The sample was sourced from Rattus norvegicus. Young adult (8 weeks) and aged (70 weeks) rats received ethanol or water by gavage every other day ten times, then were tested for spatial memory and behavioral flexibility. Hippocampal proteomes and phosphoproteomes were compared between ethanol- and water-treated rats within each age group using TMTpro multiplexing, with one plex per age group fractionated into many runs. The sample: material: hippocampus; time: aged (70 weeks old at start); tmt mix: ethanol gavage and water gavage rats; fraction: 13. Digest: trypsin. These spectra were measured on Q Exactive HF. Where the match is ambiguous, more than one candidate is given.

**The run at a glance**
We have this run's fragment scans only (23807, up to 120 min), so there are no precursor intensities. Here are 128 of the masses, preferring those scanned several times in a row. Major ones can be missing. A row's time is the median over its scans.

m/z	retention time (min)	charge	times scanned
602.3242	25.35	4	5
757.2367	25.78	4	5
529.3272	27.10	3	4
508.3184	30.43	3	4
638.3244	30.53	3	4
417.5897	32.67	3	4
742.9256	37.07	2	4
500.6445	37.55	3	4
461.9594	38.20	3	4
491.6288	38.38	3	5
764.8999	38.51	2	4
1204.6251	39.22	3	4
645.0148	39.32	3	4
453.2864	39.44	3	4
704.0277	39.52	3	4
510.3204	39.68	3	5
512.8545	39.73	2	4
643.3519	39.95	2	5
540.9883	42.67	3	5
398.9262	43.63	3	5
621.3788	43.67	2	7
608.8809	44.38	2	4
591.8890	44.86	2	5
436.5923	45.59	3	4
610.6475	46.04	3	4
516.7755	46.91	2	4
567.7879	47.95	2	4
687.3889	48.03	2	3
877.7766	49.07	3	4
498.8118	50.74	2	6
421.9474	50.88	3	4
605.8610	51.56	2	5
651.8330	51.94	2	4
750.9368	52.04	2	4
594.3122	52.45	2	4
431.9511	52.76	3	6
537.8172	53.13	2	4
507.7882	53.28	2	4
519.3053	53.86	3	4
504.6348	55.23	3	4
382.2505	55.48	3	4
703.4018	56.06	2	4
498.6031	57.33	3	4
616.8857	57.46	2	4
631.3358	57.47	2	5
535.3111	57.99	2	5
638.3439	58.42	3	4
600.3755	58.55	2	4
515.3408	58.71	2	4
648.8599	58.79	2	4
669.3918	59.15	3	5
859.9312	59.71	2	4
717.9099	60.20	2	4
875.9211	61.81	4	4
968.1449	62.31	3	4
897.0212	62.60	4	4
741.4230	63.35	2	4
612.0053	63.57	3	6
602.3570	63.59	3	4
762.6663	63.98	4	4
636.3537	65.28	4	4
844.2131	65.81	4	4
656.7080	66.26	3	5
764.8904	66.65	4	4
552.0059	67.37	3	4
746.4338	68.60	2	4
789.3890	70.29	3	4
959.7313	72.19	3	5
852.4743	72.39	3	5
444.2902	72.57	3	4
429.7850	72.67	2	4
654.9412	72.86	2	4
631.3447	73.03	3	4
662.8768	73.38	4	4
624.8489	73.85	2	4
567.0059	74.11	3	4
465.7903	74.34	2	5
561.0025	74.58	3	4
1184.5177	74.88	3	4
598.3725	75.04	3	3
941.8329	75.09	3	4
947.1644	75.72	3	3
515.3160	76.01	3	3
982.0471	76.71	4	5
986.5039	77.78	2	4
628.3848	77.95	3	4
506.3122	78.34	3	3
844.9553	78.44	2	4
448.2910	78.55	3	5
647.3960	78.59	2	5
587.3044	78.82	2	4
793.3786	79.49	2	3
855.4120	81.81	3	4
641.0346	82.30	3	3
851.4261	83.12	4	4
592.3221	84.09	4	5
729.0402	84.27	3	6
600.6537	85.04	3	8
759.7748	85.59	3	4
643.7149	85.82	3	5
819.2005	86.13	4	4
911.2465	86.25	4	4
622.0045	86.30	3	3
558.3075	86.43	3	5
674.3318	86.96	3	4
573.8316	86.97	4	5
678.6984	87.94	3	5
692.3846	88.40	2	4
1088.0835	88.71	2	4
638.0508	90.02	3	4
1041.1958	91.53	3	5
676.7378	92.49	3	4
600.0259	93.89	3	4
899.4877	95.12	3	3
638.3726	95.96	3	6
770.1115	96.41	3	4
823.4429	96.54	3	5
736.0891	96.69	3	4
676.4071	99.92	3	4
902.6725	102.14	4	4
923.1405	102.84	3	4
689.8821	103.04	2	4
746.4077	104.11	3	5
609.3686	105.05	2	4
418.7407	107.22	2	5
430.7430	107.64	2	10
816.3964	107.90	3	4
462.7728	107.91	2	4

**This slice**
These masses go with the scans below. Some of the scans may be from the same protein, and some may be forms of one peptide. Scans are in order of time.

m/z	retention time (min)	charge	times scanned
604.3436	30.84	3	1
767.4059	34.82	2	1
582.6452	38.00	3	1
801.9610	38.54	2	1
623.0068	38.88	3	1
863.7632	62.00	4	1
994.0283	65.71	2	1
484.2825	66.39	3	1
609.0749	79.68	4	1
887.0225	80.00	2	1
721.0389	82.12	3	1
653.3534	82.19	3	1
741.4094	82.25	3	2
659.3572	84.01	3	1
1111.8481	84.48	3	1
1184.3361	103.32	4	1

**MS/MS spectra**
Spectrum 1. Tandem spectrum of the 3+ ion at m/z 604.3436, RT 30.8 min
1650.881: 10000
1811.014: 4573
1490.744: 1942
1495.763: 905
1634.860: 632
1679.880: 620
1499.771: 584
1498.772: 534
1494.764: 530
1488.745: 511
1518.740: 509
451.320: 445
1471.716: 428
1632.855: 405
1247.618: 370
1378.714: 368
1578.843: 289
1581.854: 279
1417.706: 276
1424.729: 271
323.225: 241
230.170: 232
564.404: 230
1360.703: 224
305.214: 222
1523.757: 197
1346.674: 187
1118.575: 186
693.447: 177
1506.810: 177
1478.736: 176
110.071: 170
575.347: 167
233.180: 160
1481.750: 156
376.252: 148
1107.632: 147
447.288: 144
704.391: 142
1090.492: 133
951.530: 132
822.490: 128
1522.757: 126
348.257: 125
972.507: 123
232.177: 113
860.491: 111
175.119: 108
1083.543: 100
What it could be:
1. [TMTpro]-AAQEREEELK[TMTpro] | very likely
From: Paralemmin A kinase anchor protein (Pakap, A0A8I6A5A3)
Peak identities: cleaved tag (305.214), a1 (348.257), b1 (376.252), b2 (447.288), y1 (451.320), y2 (564.404), b3 (575.347), y3 (693.447), b4 (704.391), y4 (822.490), b5 (860.491), y5 (951.530), b6-NH3 (972.507), y6 (1107.632), b7 (1118.575), b8 (1247.618), b9 (1360.703), precursor (1811.014)

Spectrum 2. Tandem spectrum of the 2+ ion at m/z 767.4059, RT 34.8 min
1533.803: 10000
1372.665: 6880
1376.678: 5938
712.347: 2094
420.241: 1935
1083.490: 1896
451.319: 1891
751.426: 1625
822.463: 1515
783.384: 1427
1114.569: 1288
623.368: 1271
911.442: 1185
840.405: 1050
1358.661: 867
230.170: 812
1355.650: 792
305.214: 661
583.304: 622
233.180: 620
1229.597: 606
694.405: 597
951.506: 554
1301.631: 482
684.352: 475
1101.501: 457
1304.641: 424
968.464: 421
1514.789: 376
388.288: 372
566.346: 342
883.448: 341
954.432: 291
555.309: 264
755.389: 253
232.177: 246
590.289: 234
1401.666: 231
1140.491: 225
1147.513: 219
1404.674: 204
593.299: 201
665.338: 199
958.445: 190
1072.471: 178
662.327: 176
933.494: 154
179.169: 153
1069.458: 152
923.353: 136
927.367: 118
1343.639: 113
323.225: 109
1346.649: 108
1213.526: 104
What it could be:
1. [TMTpro]-DYEAGAGDK[TMTpro] | near certain
From: Cortactin-binding protein 2 (Cttnbp2, Q2IBD4)
Peak identities: cleaved tag (305.214), b1 (420.241), y1 (451.319), a2 (555.309), y2 (566.346), b2 (583.304), y3 (623.368), a3 (684.352), y4 (694.405), b3 (712.347), y5 (751.426), a4 (755.389), b4 (783.384), y6 (822.463), b5 (840.405), a6 (883.448), b6 (911.442), y7-H2O (933.494), y7 (951.506), b7 (968.464), b8 (1083.490), y8 (1114.569), precursor (1533.803)

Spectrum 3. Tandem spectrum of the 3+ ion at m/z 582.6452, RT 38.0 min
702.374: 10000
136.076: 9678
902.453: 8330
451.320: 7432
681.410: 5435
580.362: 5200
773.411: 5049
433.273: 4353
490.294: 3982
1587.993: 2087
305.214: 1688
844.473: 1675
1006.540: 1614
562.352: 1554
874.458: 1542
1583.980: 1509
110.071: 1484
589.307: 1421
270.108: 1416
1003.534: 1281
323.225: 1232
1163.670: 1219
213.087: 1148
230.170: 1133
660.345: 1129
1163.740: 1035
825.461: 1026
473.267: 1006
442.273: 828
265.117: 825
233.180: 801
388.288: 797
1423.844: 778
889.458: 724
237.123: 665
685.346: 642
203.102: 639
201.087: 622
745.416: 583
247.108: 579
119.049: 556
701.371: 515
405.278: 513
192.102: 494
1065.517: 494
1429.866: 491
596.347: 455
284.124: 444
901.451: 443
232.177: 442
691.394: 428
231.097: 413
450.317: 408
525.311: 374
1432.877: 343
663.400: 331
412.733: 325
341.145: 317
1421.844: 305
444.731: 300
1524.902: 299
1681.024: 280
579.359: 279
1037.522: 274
What it could be:
1. [TMTpro]-QGPDAEYTEK[TMTpro] | near certain
From: Ephrin type-B receptor 3 (Ephb3, A6JS76)
Peak identities: Y immonium (136.076), int. AE (201.087), int. TE-CO (203.102), int. PD (213.087), int. TE (231.097), int. YT-CO (237.123), int. YT-H2O (247.108), int. YT (265.117), int. GPD (270.108), int. PDA (284.124), cleaved tag (305.214), int. GPDA (341.145), a1 (405.278), b1 (433.273), y1 (451.320), b2-NH3 (473.267), b2 (490.294), y2-H2O (562.352), y2 (580.362), y3-H2O (663.400), y3 (681.410), b4-NH3 (685.346), b4 (702.374), a5 (745.416), b5 (773.411), y4 (844.473), a6 (874.458), b6 (902.453), a7 (1037.522), b7 (1065.517)

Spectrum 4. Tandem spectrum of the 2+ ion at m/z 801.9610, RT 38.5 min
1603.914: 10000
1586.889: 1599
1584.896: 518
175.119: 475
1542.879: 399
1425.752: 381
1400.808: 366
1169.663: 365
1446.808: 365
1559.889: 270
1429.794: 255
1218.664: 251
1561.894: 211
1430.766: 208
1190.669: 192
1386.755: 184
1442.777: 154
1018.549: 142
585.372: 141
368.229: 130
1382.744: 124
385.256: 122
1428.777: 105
What it could be:
1. [TMTpro]-EGIREETVPLR | very likely
From: Proteasome subunit beta type-1 (Psmb1, P18421)
Peak identities: y1 (175.119), y3-NH3 (368.229), y3 (385.256), y5 (585.372), b6 (1018.549), y10 (1169.663), a8 (1190.669), b8 (1218.664)

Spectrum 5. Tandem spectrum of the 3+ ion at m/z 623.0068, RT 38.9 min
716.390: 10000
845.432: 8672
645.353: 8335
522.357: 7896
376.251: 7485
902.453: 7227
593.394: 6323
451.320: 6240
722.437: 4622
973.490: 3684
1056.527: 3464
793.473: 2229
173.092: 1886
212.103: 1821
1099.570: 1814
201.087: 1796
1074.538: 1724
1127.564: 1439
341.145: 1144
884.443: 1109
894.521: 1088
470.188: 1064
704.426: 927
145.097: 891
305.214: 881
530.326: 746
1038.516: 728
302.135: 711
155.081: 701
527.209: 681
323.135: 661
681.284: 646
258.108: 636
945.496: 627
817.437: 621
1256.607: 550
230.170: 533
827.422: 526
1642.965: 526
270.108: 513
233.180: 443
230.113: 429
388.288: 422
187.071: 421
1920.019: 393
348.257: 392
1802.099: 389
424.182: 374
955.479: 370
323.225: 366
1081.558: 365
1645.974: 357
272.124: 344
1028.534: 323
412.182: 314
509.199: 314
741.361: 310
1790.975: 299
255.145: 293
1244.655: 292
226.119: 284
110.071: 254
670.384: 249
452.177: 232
What it could be:
1. [TMTpro]-APGDAEGATAEAAK[TMTpro] | near certain
From: Cortactin-binding protein 2 (Cttnbp2, Q2IBD4)
Peak identities: int. AT-CO (145.097), int. PG (155.081), int. AT (173.092), int. DA (187.071), int. AE (201.087), int. GAT-H2O (212.103), int. GAT (230.113), int. AEG (258.108), int. PGD (270.108), int. AEA (272.124), int. TAE (302.135), cleaved tag (305.214), int. PGDA (341.145), a1 (348.257), b1 (376.251), y1 (451.320), int. PGDAE (470.188), y2 (522.357), int. PGDAEG (527.209), b3 (530.326), y3 (593.394), b4 (645.353), y4-H2O (704.426), b5 (716.390), y4 (722.437), y5 (793.473), a6 (817.437), b6-H2O (827.422), b6 (845.432), b7-H2O (884.443), y6 (894.521), b7 (902.453), a8 (945.496), b8-H2O (955.479), b8 (973.490), b9-H2O (1056.527), b9 (1074.538), b10-H2O (1127.564), b11-H2O (1256.607)

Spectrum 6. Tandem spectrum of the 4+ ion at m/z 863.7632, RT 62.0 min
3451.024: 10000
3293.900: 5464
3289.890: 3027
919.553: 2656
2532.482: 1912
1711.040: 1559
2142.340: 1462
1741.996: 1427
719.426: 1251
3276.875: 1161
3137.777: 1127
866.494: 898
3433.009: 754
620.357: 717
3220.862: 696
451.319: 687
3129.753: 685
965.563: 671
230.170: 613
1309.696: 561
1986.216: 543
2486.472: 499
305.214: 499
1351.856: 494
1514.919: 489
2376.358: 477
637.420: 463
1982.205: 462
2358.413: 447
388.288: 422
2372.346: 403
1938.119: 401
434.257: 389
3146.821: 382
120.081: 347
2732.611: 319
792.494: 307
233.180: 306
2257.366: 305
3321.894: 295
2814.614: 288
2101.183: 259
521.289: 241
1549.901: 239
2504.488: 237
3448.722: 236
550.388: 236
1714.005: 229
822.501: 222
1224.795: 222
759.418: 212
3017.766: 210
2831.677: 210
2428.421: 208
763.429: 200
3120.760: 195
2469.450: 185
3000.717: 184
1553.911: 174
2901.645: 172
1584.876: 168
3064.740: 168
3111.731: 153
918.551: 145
What it could be:
1. [TMTpro]-ESVVFVQTDK[TMTpro]PVYK[TMTpro]PGQSVK[TMTpro] | near certain
From: Murinoglobulin-1 (Mug1, Q03626)
Peak identities: F immonium (120.081), cleaved tag (305.214), b1 (434.257), y1 (451.319), b2 (521.289), y2 (550.388), b3 (620.357), y3 (637.420), b4 (719.426), int. K[TMTpro]PVY (792.494), y5 (822.501), b5 (866.494), y6 (919.553), b6 (965.563), b9 (1309.696), y7 (1351.856), y8 (1514.919), y10 (1711.040), a10 (1714.005), b10 (1741.996), b12 (1938.119), b13 (2101.183), y14-H2O (2469.450)

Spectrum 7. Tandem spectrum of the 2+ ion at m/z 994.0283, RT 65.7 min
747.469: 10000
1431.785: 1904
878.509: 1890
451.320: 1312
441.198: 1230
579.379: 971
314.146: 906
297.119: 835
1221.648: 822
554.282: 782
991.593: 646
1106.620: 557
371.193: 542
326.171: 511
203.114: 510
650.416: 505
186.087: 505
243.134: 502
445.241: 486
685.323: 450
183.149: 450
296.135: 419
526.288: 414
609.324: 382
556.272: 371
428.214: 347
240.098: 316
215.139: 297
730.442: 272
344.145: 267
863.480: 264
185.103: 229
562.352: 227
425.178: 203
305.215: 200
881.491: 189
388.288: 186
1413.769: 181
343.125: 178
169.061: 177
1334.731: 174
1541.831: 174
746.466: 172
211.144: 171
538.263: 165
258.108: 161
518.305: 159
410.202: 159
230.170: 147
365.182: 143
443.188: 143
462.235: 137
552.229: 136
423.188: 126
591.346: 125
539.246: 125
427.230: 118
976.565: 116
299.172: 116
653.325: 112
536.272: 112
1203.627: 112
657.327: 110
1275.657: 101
What it could be:
1. LEQGQPIDDLMPAQK[TMTpro] | near certain
From: Creatine kinase B-type (Ckb, P07335)
Peak identities: int. PI-CO (183.149), int. QG (186.087), int. PI (211.144), a2 (215.139), int. EQ-H2O (240.098), b2 (243.134), int. EQ (258.108), cleaved tag (305.215), int. QGQ (314.146), int. PID (326.171), int. IDD (344.145), b3 (371.193), b4-H2O (410.202), b4 (428.214), int. PIDD (441.198), int. EQGQ (443.188), y1 (451.320), b5-H2O (538.263), b5-NH3 (539.246), int. PIDDL (554.282), b5 (556.272), y2-NH3 (562.352), y2 (579.379), y3 (650.416), b6 (653.325), int. PIDDLM (685.323), y4-NH3 (730.442), y4 (747.469), y5 (878.509), y6 (991.593), y7 (1106.620), y8-H2O (1203.627), y8 (1221.648), y9 (1334.731), y10-H2O (1413.769), y10 (1431.785), y11-H2O (1541.831)

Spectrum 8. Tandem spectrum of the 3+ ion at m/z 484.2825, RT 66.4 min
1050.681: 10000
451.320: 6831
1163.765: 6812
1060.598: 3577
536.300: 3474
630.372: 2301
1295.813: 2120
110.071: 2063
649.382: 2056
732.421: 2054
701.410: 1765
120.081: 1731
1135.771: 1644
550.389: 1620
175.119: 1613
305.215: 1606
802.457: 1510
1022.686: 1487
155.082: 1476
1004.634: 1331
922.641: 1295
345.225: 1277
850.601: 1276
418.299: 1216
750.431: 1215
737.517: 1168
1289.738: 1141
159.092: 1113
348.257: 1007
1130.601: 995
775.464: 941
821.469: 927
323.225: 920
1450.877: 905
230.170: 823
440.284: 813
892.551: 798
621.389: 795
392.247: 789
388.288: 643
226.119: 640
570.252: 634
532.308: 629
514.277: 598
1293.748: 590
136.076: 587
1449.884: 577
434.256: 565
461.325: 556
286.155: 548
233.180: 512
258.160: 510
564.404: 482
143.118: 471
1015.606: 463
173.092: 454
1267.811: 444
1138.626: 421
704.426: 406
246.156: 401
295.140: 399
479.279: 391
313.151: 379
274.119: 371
What it could be:
1. [TMTpro]-SSGLTAVWVAR | near certain
From: Coatomer subunit alpha (Copa, G3V6T1)
Peak identities: W immonium (159.092), y1 (175.119), y2 (246.156), cleaved tag (305.215), y3 (345.225), b1 (392.247), b2 (479.279), y4-NH3 (514.277), b3 (536.300), a4 (621.389), y5 (630.372), b4 (649.382), y6 (701.410), b5-H2O (732.421), b5 (750.431), y7 (802.457), b6 (821.469)

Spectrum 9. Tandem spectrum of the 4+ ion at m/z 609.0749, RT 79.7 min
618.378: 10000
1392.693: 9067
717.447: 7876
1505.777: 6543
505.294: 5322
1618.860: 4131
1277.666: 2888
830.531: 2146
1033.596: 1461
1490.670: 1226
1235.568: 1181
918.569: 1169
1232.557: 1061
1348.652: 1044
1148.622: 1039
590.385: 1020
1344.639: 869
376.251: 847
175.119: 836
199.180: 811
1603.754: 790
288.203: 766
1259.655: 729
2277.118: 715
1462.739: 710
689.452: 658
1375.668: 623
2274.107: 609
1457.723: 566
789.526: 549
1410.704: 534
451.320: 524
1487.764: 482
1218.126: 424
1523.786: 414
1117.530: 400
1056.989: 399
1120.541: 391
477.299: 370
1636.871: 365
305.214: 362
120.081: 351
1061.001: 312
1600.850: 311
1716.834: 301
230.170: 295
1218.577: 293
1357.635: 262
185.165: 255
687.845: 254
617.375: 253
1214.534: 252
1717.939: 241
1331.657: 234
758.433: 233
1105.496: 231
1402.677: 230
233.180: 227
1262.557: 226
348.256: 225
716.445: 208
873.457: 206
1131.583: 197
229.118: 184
What it could be:
1. [TMTpro]-AELVLIDEDDEK[TMTpro]S[Phospho]LR | near certain
From: Paralemmin A kinase anchor protein (Pakap, A0A8I6A5A3)
Peak identities: y1 (175.119), int. ID (229.118), y2 (288.203), cleaved tag (305.214), a1 (348.256), b1 (376.251), a2 (477.299), b2 (505.294), a3 (590.385), b3 (618.378), a4 (689.452), b4 (717.447), y4-H3PO4 (789.526), b5 (830.531), y5-H3PO4 (918.569), y6-H3PO4 (1033.596), y6 (1131.583), y7-H3PO4 (1148.622), y8-H3PO4 (1277.666), y8-H2O (1357.635), y9-H3PO4 (1392.693), y9 (1490.670), y10-H3PO4 (1505.777), y10 (1603.754), y11-H3PO4 (1618.860), y11 (1716.834), y12-H3PO4 (1717.939)

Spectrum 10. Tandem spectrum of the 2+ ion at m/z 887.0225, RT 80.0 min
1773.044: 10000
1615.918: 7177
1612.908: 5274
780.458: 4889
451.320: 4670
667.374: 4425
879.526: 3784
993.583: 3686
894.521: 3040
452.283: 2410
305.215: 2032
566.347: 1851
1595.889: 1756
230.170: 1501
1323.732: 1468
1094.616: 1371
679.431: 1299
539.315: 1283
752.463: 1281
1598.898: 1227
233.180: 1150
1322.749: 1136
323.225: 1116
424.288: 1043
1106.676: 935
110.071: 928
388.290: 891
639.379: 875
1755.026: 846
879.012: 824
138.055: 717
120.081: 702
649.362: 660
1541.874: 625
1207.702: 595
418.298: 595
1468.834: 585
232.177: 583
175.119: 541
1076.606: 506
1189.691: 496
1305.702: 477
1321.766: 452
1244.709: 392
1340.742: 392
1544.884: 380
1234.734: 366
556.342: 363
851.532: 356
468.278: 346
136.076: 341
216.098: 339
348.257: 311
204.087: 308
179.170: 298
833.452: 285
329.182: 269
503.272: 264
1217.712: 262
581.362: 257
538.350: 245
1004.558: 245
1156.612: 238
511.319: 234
What it could be:
1. [TMTpro]-FSQIVNTLDK[TMTpro] | near certain
From: Ephrin type-B receptor 3 (Ephb3, A6JS76)
Peak identities: F immonium (120.081), int. SQ (216.098), cleaved tag (305.215), int. SQI (329.182), a1 (424.288), y1 (451.320), b1 (452.283), a2 (511.319), b2 (539.315), y2 (566.347), a3 (639.379), b3-H2O (649.362), b3 (667.374), y3 (679.431), a4 (752.463), b4 (780.458), a5 (851.532), b5 (879.526), y5 (894.521), b7-H2O (1076.606), b7 (1094.616), y7 (1106.676), b8-H2O (1189.691), b8 (1207.702), y8-NH3 (1217.712), y8 (1234.734), b9-NH3 (1305.702), y9 (1321.766), precursor (1773.044)

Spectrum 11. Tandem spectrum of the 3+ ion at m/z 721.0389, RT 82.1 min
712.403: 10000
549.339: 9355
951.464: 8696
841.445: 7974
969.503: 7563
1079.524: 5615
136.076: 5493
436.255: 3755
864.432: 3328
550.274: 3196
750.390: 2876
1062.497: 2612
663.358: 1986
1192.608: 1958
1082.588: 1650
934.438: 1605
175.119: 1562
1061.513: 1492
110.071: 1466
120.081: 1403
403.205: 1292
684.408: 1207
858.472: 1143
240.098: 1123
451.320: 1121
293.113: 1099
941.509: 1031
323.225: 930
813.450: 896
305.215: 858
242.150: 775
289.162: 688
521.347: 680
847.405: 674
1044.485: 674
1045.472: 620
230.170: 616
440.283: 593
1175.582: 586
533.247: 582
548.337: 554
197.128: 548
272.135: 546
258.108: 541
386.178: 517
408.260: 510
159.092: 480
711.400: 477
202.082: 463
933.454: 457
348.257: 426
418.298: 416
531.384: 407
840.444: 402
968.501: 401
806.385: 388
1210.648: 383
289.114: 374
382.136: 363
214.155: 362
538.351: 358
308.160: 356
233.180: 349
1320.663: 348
What it could be:
1. [TMTpro]-MLYEQLQSNSLFNNR | near certain
From: RNA helicase (Dhx57, A0A0G2JZH9)
Peak identities: F immonium (120.081), Y immonium (136.076), y1 (175.119), int. SN (202.082), int. QL-CO (214.155), int. EQ-H2O (240.098), int. QL (242.150), int. EQ (258.108), y2-NH3 (272.135), int. SNS (289.114), y2 (289.162), int. YE (293.113), cleaved tag (305.215), y3-NH3 (386.178), y3 (403.205), a1 (408.260), b1 (436.255), a2 (521.347), y4-NH3 (533.247), b2 (549.339), y4 (550.274), y5 (663.358), a3 (684.408), b3 (712.403), y6 (750.390), a4 (813.450), b4 (841.445), y7-NH3 (847.405), y7 (864.432), y8-H2O (933.454), y8-NH3 (934.438), a5 (941.509), y8 (951.464), b5 (969.503), y9-H2O (1061.513), y9-NH3 (1062.497), y9 (1079.524), b6 (1082.588), y10-NH3 (1175.582), y10 (1192.608), b7 (1210.648), y11 (1320.663)

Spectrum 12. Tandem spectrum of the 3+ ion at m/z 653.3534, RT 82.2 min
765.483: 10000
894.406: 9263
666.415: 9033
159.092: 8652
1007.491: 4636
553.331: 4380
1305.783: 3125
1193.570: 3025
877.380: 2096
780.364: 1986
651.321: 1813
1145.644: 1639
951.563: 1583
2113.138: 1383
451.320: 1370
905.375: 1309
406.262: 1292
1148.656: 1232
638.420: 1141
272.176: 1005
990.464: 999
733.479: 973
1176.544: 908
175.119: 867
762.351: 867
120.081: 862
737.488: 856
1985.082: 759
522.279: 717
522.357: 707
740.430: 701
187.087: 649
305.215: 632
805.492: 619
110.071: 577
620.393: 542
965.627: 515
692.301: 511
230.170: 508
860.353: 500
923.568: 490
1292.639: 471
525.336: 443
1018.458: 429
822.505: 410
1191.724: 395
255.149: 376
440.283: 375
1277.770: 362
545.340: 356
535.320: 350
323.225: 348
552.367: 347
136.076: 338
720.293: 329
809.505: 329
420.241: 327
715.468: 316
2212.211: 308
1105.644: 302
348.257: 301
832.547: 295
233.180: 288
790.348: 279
What it could be:
1. [TMTpro]-TFLVWINEED[Dehydrated]HLR | likely
2. [TMTpro]-TFLVWINEE[Dehydrated]DHLR | long shot
These differ only in where the modification sits.
From: Creatine kinase B-type (Ckb, P07335)
Peak identities, taking the likeliest candidate: H immonium (110.071), F immonium (120.081), W immonium (159.092), y1 (175.119), cleaved tag (305.215), b1 (406.262), y4 (522.279), a2 (525.336), b2-H2O (535.320), b2 (553.331), a3 (638.420), y5 (651.321), b3 (666.415), a4 (737.488), y6-H2O (762.351), b4 (765.483), y6 (780.364), y7-NH3 (877.380), y7 (894.406), a5 (923.568), b5 (951.563), y8-NH3 (990.464), y8 (1007.491), y9-NH3 (1176.544), y9 (1193.570), y10 (1292.639)

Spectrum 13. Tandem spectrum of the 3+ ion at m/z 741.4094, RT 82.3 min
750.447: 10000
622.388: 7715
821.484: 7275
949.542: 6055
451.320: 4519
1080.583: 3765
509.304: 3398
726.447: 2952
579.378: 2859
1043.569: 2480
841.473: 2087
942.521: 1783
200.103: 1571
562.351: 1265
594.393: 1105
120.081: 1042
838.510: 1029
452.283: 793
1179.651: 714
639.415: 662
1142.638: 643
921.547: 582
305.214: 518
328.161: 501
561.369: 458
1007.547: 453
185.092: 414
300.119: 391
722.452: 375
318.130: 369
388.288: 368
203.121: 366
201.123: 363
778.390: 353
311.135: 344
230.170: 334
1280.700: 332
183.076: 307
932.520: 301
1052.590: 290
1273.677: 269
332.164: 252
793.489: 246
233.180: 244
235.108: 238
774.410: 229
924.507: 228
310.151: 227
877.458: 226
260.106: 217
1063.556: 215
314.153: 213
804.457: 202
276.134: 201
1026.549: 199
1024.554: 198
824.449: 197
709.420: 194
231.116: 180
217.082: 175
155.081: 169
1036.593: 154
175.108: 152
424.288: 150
What it could be:
1. [TMTpro]-FGIQAQMVTTDFQK[TMTpro] | near certain
From: Proteasome subunit beta type-3 (Psmb3, P40112)
Peak identities: F immonium (120.081), int. QA (200.103), int. VT (201.123), int. MV-CO (203.121), int. TD (217.082), int. MV (231.116), int. QM (260.106), int. FQ (276.134), int. TTD-H2O (300.119), cleaved tag (305.214), int. MVT-H2O (314.153), int. TTD (318.130), int. QAQ (328.161), int. MVT (332.164), a1 (424.288), y1 (451.320), b1 (452.283), b2 (509.304), y2-H2O (561.369), y2-NH3 (562.351), y2 (579.378), a3 (594.393), b3 (622.388), y3-NH3 (709.420), a4 (722.452), y3 (726.447), b4 (750.447), a5 (793.489), b5-NH3 (804.457), b5 (821.484), y4-NH3 (824.449), y4 (841.473), y13-NH3 2+ (877.458), a6 (921.547), y5-H2O (924.507), b6-NH3 (932.520), y5 (942.521), b6 (949.542), y6-NH3 (1026.549), y6 (1043.569), a7 (1052.590), b7-NH3 (1063.556), b7 (1080.583), y7 (1142.638), b8 (1179.651), y8 (1273.677), b9 (1280.700)

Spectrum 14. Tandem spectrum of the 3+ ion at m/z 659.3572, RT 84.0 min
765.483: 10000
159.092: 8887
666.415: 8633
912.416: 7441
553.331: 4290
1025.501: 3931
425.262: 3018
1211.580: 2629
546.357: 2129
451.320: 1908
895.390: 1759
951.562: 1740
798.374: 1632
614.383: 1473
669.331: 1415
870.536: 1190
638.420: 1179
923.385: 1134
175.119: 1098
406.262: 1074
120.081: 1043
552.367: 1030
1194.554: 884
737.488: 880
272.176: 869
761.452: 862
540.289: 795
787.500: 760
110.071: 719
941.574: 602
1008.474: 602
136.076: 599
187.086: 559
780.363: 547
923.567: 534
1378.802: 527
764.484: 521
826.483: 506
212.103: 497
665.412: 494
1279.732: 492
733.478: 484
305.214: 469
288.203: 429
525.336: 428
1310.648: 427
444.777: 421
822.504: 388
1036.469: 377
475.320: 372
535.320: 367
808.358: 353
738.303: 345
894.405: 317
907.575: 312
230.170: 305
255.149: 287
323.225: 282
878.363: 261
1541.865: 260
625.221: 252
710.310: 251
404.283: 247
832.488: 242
What it could be:
1. [TMTpro]-TFLVWINEEDHLR | near certain
From: Creatine kinase B-type (Ckb, P07335)
Peak identities: H immonium (110.071), F immonium (120.081), W immonium (159.092), y1 (175.119), y2 (288.203), cleaved tag (305.214), b1 (406.262), y3 (425.262), a2 (525.336), b2-H2O (535.320), y4 (540.289), b2 (553.331), a3 (638.420), b3 (666.415), y5 (669.331), a4 (737.488), b4 (765.483), y6-H2O (780.363), y6 (798.374), y7-H2O (894.405), y7-NH3 (895.390), y7 (912.416), a5 (923.567), b5 (951.562), y8-NH3 (1008.474), y8 (1025.501), y9-NH3 (1194.554), y9 (1211.580), y10 (1310.648)
Probably co-isolated: [TMTpro]-VAALQTAADAFYK[TMTpro] [z=3] - y1 (451.320), b2 (475.320), b3 (546.357), y2 (614.383), y3 (761.452), b5 (787.500), y4 (832.488)

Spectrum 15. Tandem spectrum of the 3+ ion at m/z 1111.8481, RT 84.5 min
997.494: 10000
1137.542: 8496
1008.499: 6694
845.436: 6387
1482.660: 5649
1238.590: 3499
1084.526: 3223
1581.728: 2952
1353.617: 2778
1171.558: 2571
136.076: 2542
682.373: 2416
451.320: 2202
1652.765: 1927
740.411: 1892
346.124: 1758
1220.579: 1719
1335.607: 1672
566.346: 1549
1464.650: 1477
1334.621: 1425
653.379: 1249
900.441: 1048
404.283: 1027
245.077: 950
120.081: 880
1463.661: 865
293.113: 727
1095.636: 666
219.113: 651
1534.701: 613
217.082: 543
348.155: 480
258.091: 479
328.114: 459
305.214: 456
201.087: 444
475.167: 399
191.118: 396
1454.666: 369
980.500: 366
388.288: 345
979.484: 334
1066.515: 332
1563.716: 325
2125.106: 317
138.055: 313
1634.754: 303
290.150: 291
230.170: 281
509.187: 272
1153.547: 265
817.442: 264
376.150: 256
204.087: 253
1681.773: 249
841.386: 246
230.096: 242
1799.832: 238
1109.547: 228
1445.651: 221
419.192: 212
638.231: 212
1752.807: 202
What it could be:
1. [TMTpro]-VYDYYETDEVAFAEYSSPC[Carbamidomethyl]SSDK[TMTpro] | near certain
From: Murinoglobulin-1 (Mug1, Q03626) (or a close relative)
Peak identities: F immonium (120.081), Y immonium (136.076), int. AF-CO (191.118), int. AE (201.087), int. TD (217.082), int. AF (219.113), int. PC[Carbamidomethyl]-CO (230.096), int. DE (245.077), int. PC[Carbamidomethyl] (258.091), int. AFA (290.150), int. YE (293.113), cleaved tag (305.214), int. ETD-H2O (328.114), int. ETD (346.124), int. FAE (348.155), b1 (404.283), int. AFAE (419.192), y1 (451.320), int. ETDE (475.167), int. YETD (509.187), y2 (566.346), y3 (653.379), b3 (682.373), y4 (740.411), a4 (817.442), y12 2+ (841.386), b4 (845.436), y5 (900.441), y6-H2O (979.484), a5 (980.500), y6 (997.494), b5 (1008.499), y7-H2O (1066.515), y7 (1084.526), a6 (1109.547), b6 (1137.542), y8-H2O (1153.547), y8 (1171.558), b7-H2O (1220.579), b7 (1238.590), y9 (1334.621), b8-H2O (1335.607), b8 (1353.617), y10-H2O (1445.651), a9 (1454.666), y10 (1463.661), b9-H2O (1464.650), b9 (1482.660), y11 (1534.701), b10-H2O (1563.716), b10 (1581.728), b11-H2O (1634.754), b11 (1652.765), y12 (1681.773), y13 (1752.807), b12 (1799.832)

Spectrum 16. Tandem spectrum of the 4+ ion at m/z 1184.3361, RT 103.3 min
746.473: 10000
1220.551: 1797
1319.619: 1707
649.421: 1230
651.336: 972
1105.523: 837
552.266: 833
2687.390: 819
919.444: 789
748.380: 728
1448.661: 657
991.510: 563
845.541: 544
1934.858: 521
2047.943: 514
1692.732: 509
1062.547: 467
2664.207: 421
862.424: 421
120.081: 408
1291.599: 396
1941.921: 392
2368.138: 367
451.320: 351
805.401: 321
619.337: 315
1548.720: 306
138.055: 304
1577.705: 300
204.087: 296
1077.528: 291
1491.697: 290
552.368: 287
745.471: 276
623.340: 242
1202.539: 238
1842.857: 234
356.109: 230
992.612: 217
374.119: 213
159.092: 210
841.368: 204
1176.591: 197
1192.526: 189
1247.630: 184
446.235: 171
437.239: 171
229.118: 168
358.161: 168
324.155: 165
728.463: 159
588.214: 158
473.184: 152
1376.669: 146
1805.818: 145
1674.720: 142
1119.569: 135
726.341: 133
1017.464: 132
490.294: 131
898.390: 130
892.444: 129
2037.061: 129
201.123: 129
What it could be:
1. [TMTpro]-GQEEGGGWDVEEDLELPPELDVPSGVAGGAEDGFFVPPTK[TMTpro] | near certain
From: Coatomer subunit alpha (Copa, G3V6T1)
Peak identities: F immonium (120.081), W immonium (159.092), int. VE-CO (201.123), int. VE (229.118), int. PPE (324.155), int. EED-H2O (356.109), int. VEE (358.161), int. EED (374.119), int. ELPP (437.239), y1 (451.320), b2 (490.294), int. PPELD (552.266), y2 (552.368), b3 (619.337), y3 (649.421), int. PPELDV (651.336), y4-H2O (728.463), y4 (746.473), b4 (748.380), b5 (805.401), y5 (845.541), b6 (862.424), b7 (919.444), y6 (992.612), a8 (1077.528), b8 (1105.523), b9-H2O (1202.539), b9 (1220.551), b10 (1319.619), b11 (1448.661), b12 (1577.705), b13-H2O (1674.720), b13 (1692.732), b14 (1805.818), b15 (1934.858), y18 (2037.061), b16 (2047.943), y24 (2687.390)

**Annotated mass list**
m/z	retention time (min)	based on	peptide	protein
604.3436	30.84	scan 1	[TMTpro]-AAQEREEELK[TMTpro]	Pakap
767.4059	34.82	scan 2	[TMTpro]-DYEAGAGDK[TMTpro]	Cttnbp2
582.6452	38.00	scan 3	[TMTpro]-QGPDAEYTEK[TMTpro]	Ephb3
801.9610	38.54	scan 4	[TMTpro]-EGIREETVPLR	Psmb1
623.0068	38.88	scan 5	[TMTpro]-APGDAEGATAEAAK[TMTpro]	Cttnbp2
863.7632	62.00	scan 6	[TMTpro]-ESVVFVQTDK[TMTpro]PVYK[TMTpro]PGQSVK[TMTpro]	Mug1
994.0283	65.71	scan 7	LEQGQPIDDLMPAQK[TMTpro]	Ckb
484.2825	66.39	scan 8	[TMTpro]-SSGLTAVWVAR	Copa
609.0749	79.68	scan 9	[TMTpro]-AELVLIDEDDEK[TMTpro]S[Phospho]LR	Pakap
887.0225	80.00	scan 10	[TMTpro]-FSQIVNTLDK[TMTpro]	Ephb3
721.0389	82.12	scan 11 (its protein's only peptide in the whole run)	[TMTpro]-MLYEQLQSNSLFNNR	Dhx57 (rests on one peptide)
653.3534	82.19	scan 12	[TMTpro]-TFLVWINEED[Dehydrated]HLR (site uncertain)	Ckb
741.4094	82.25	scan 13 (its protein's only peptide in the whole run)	[TMTpro]-FGIQAQMVTTDFQK[TMTpro]	Psmb3 (rests on one peptide)
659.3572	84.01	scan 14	[TMTpro]-TFLVWINEEDHLR	Ckb
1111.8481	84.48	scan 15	[TMTpro]-VYDYYETDEVAFAEYSSPC[Carbamidomethyl]SSDK[TMTpro]	Mug1 (or a close relative)
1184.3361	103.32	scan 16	[TMTpro]-GQEEGGGWDVEEDLELPPELDVPSGVAGGAEDGFFVPPTK[TMTpro]	Copa

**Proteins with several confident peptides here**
- Scans 1 and 9: 2 peptides of Paralemmin A kinase anchor protein (Pakap, A0A8I6A5A3). These scans cover residues 305-319 and 1167-1176 of its 1299 residues.
- Scans 2 and 5: 2 peptides of Cortactin-binding protein 2 (Cttnbp2, Q2IBD4). These scans cover residues 15-28 and 90-98 of its 1649 residues.
- Scans 3 and 10: 2 peptides of Ephrin type-B receptor 3 (Ephb3, A6JS76). These scans cover residues 582-591 and 880-889 of its 1048 residues.
- Scans 6 and 15: 2 peptides of Murinoglobulin-1 (Mug1, Q03626). These scans cover residues 126-145 and 1462-1484 of its 1487 residues. 1 of the peptides could also come from a close relative.
- Scans 7, 12 and 14: 2 peptides of Creatine kinase B-type (Ckb, P07335). These scans cover residues 224-236 and 367-381 of its 381 residues.
- Scans 8 and 16: 2 peptides of Coatomer subunit alpha (Copa, G3V6T1). These scans cover residues 416-426 and 876-915 of its 1227 residues.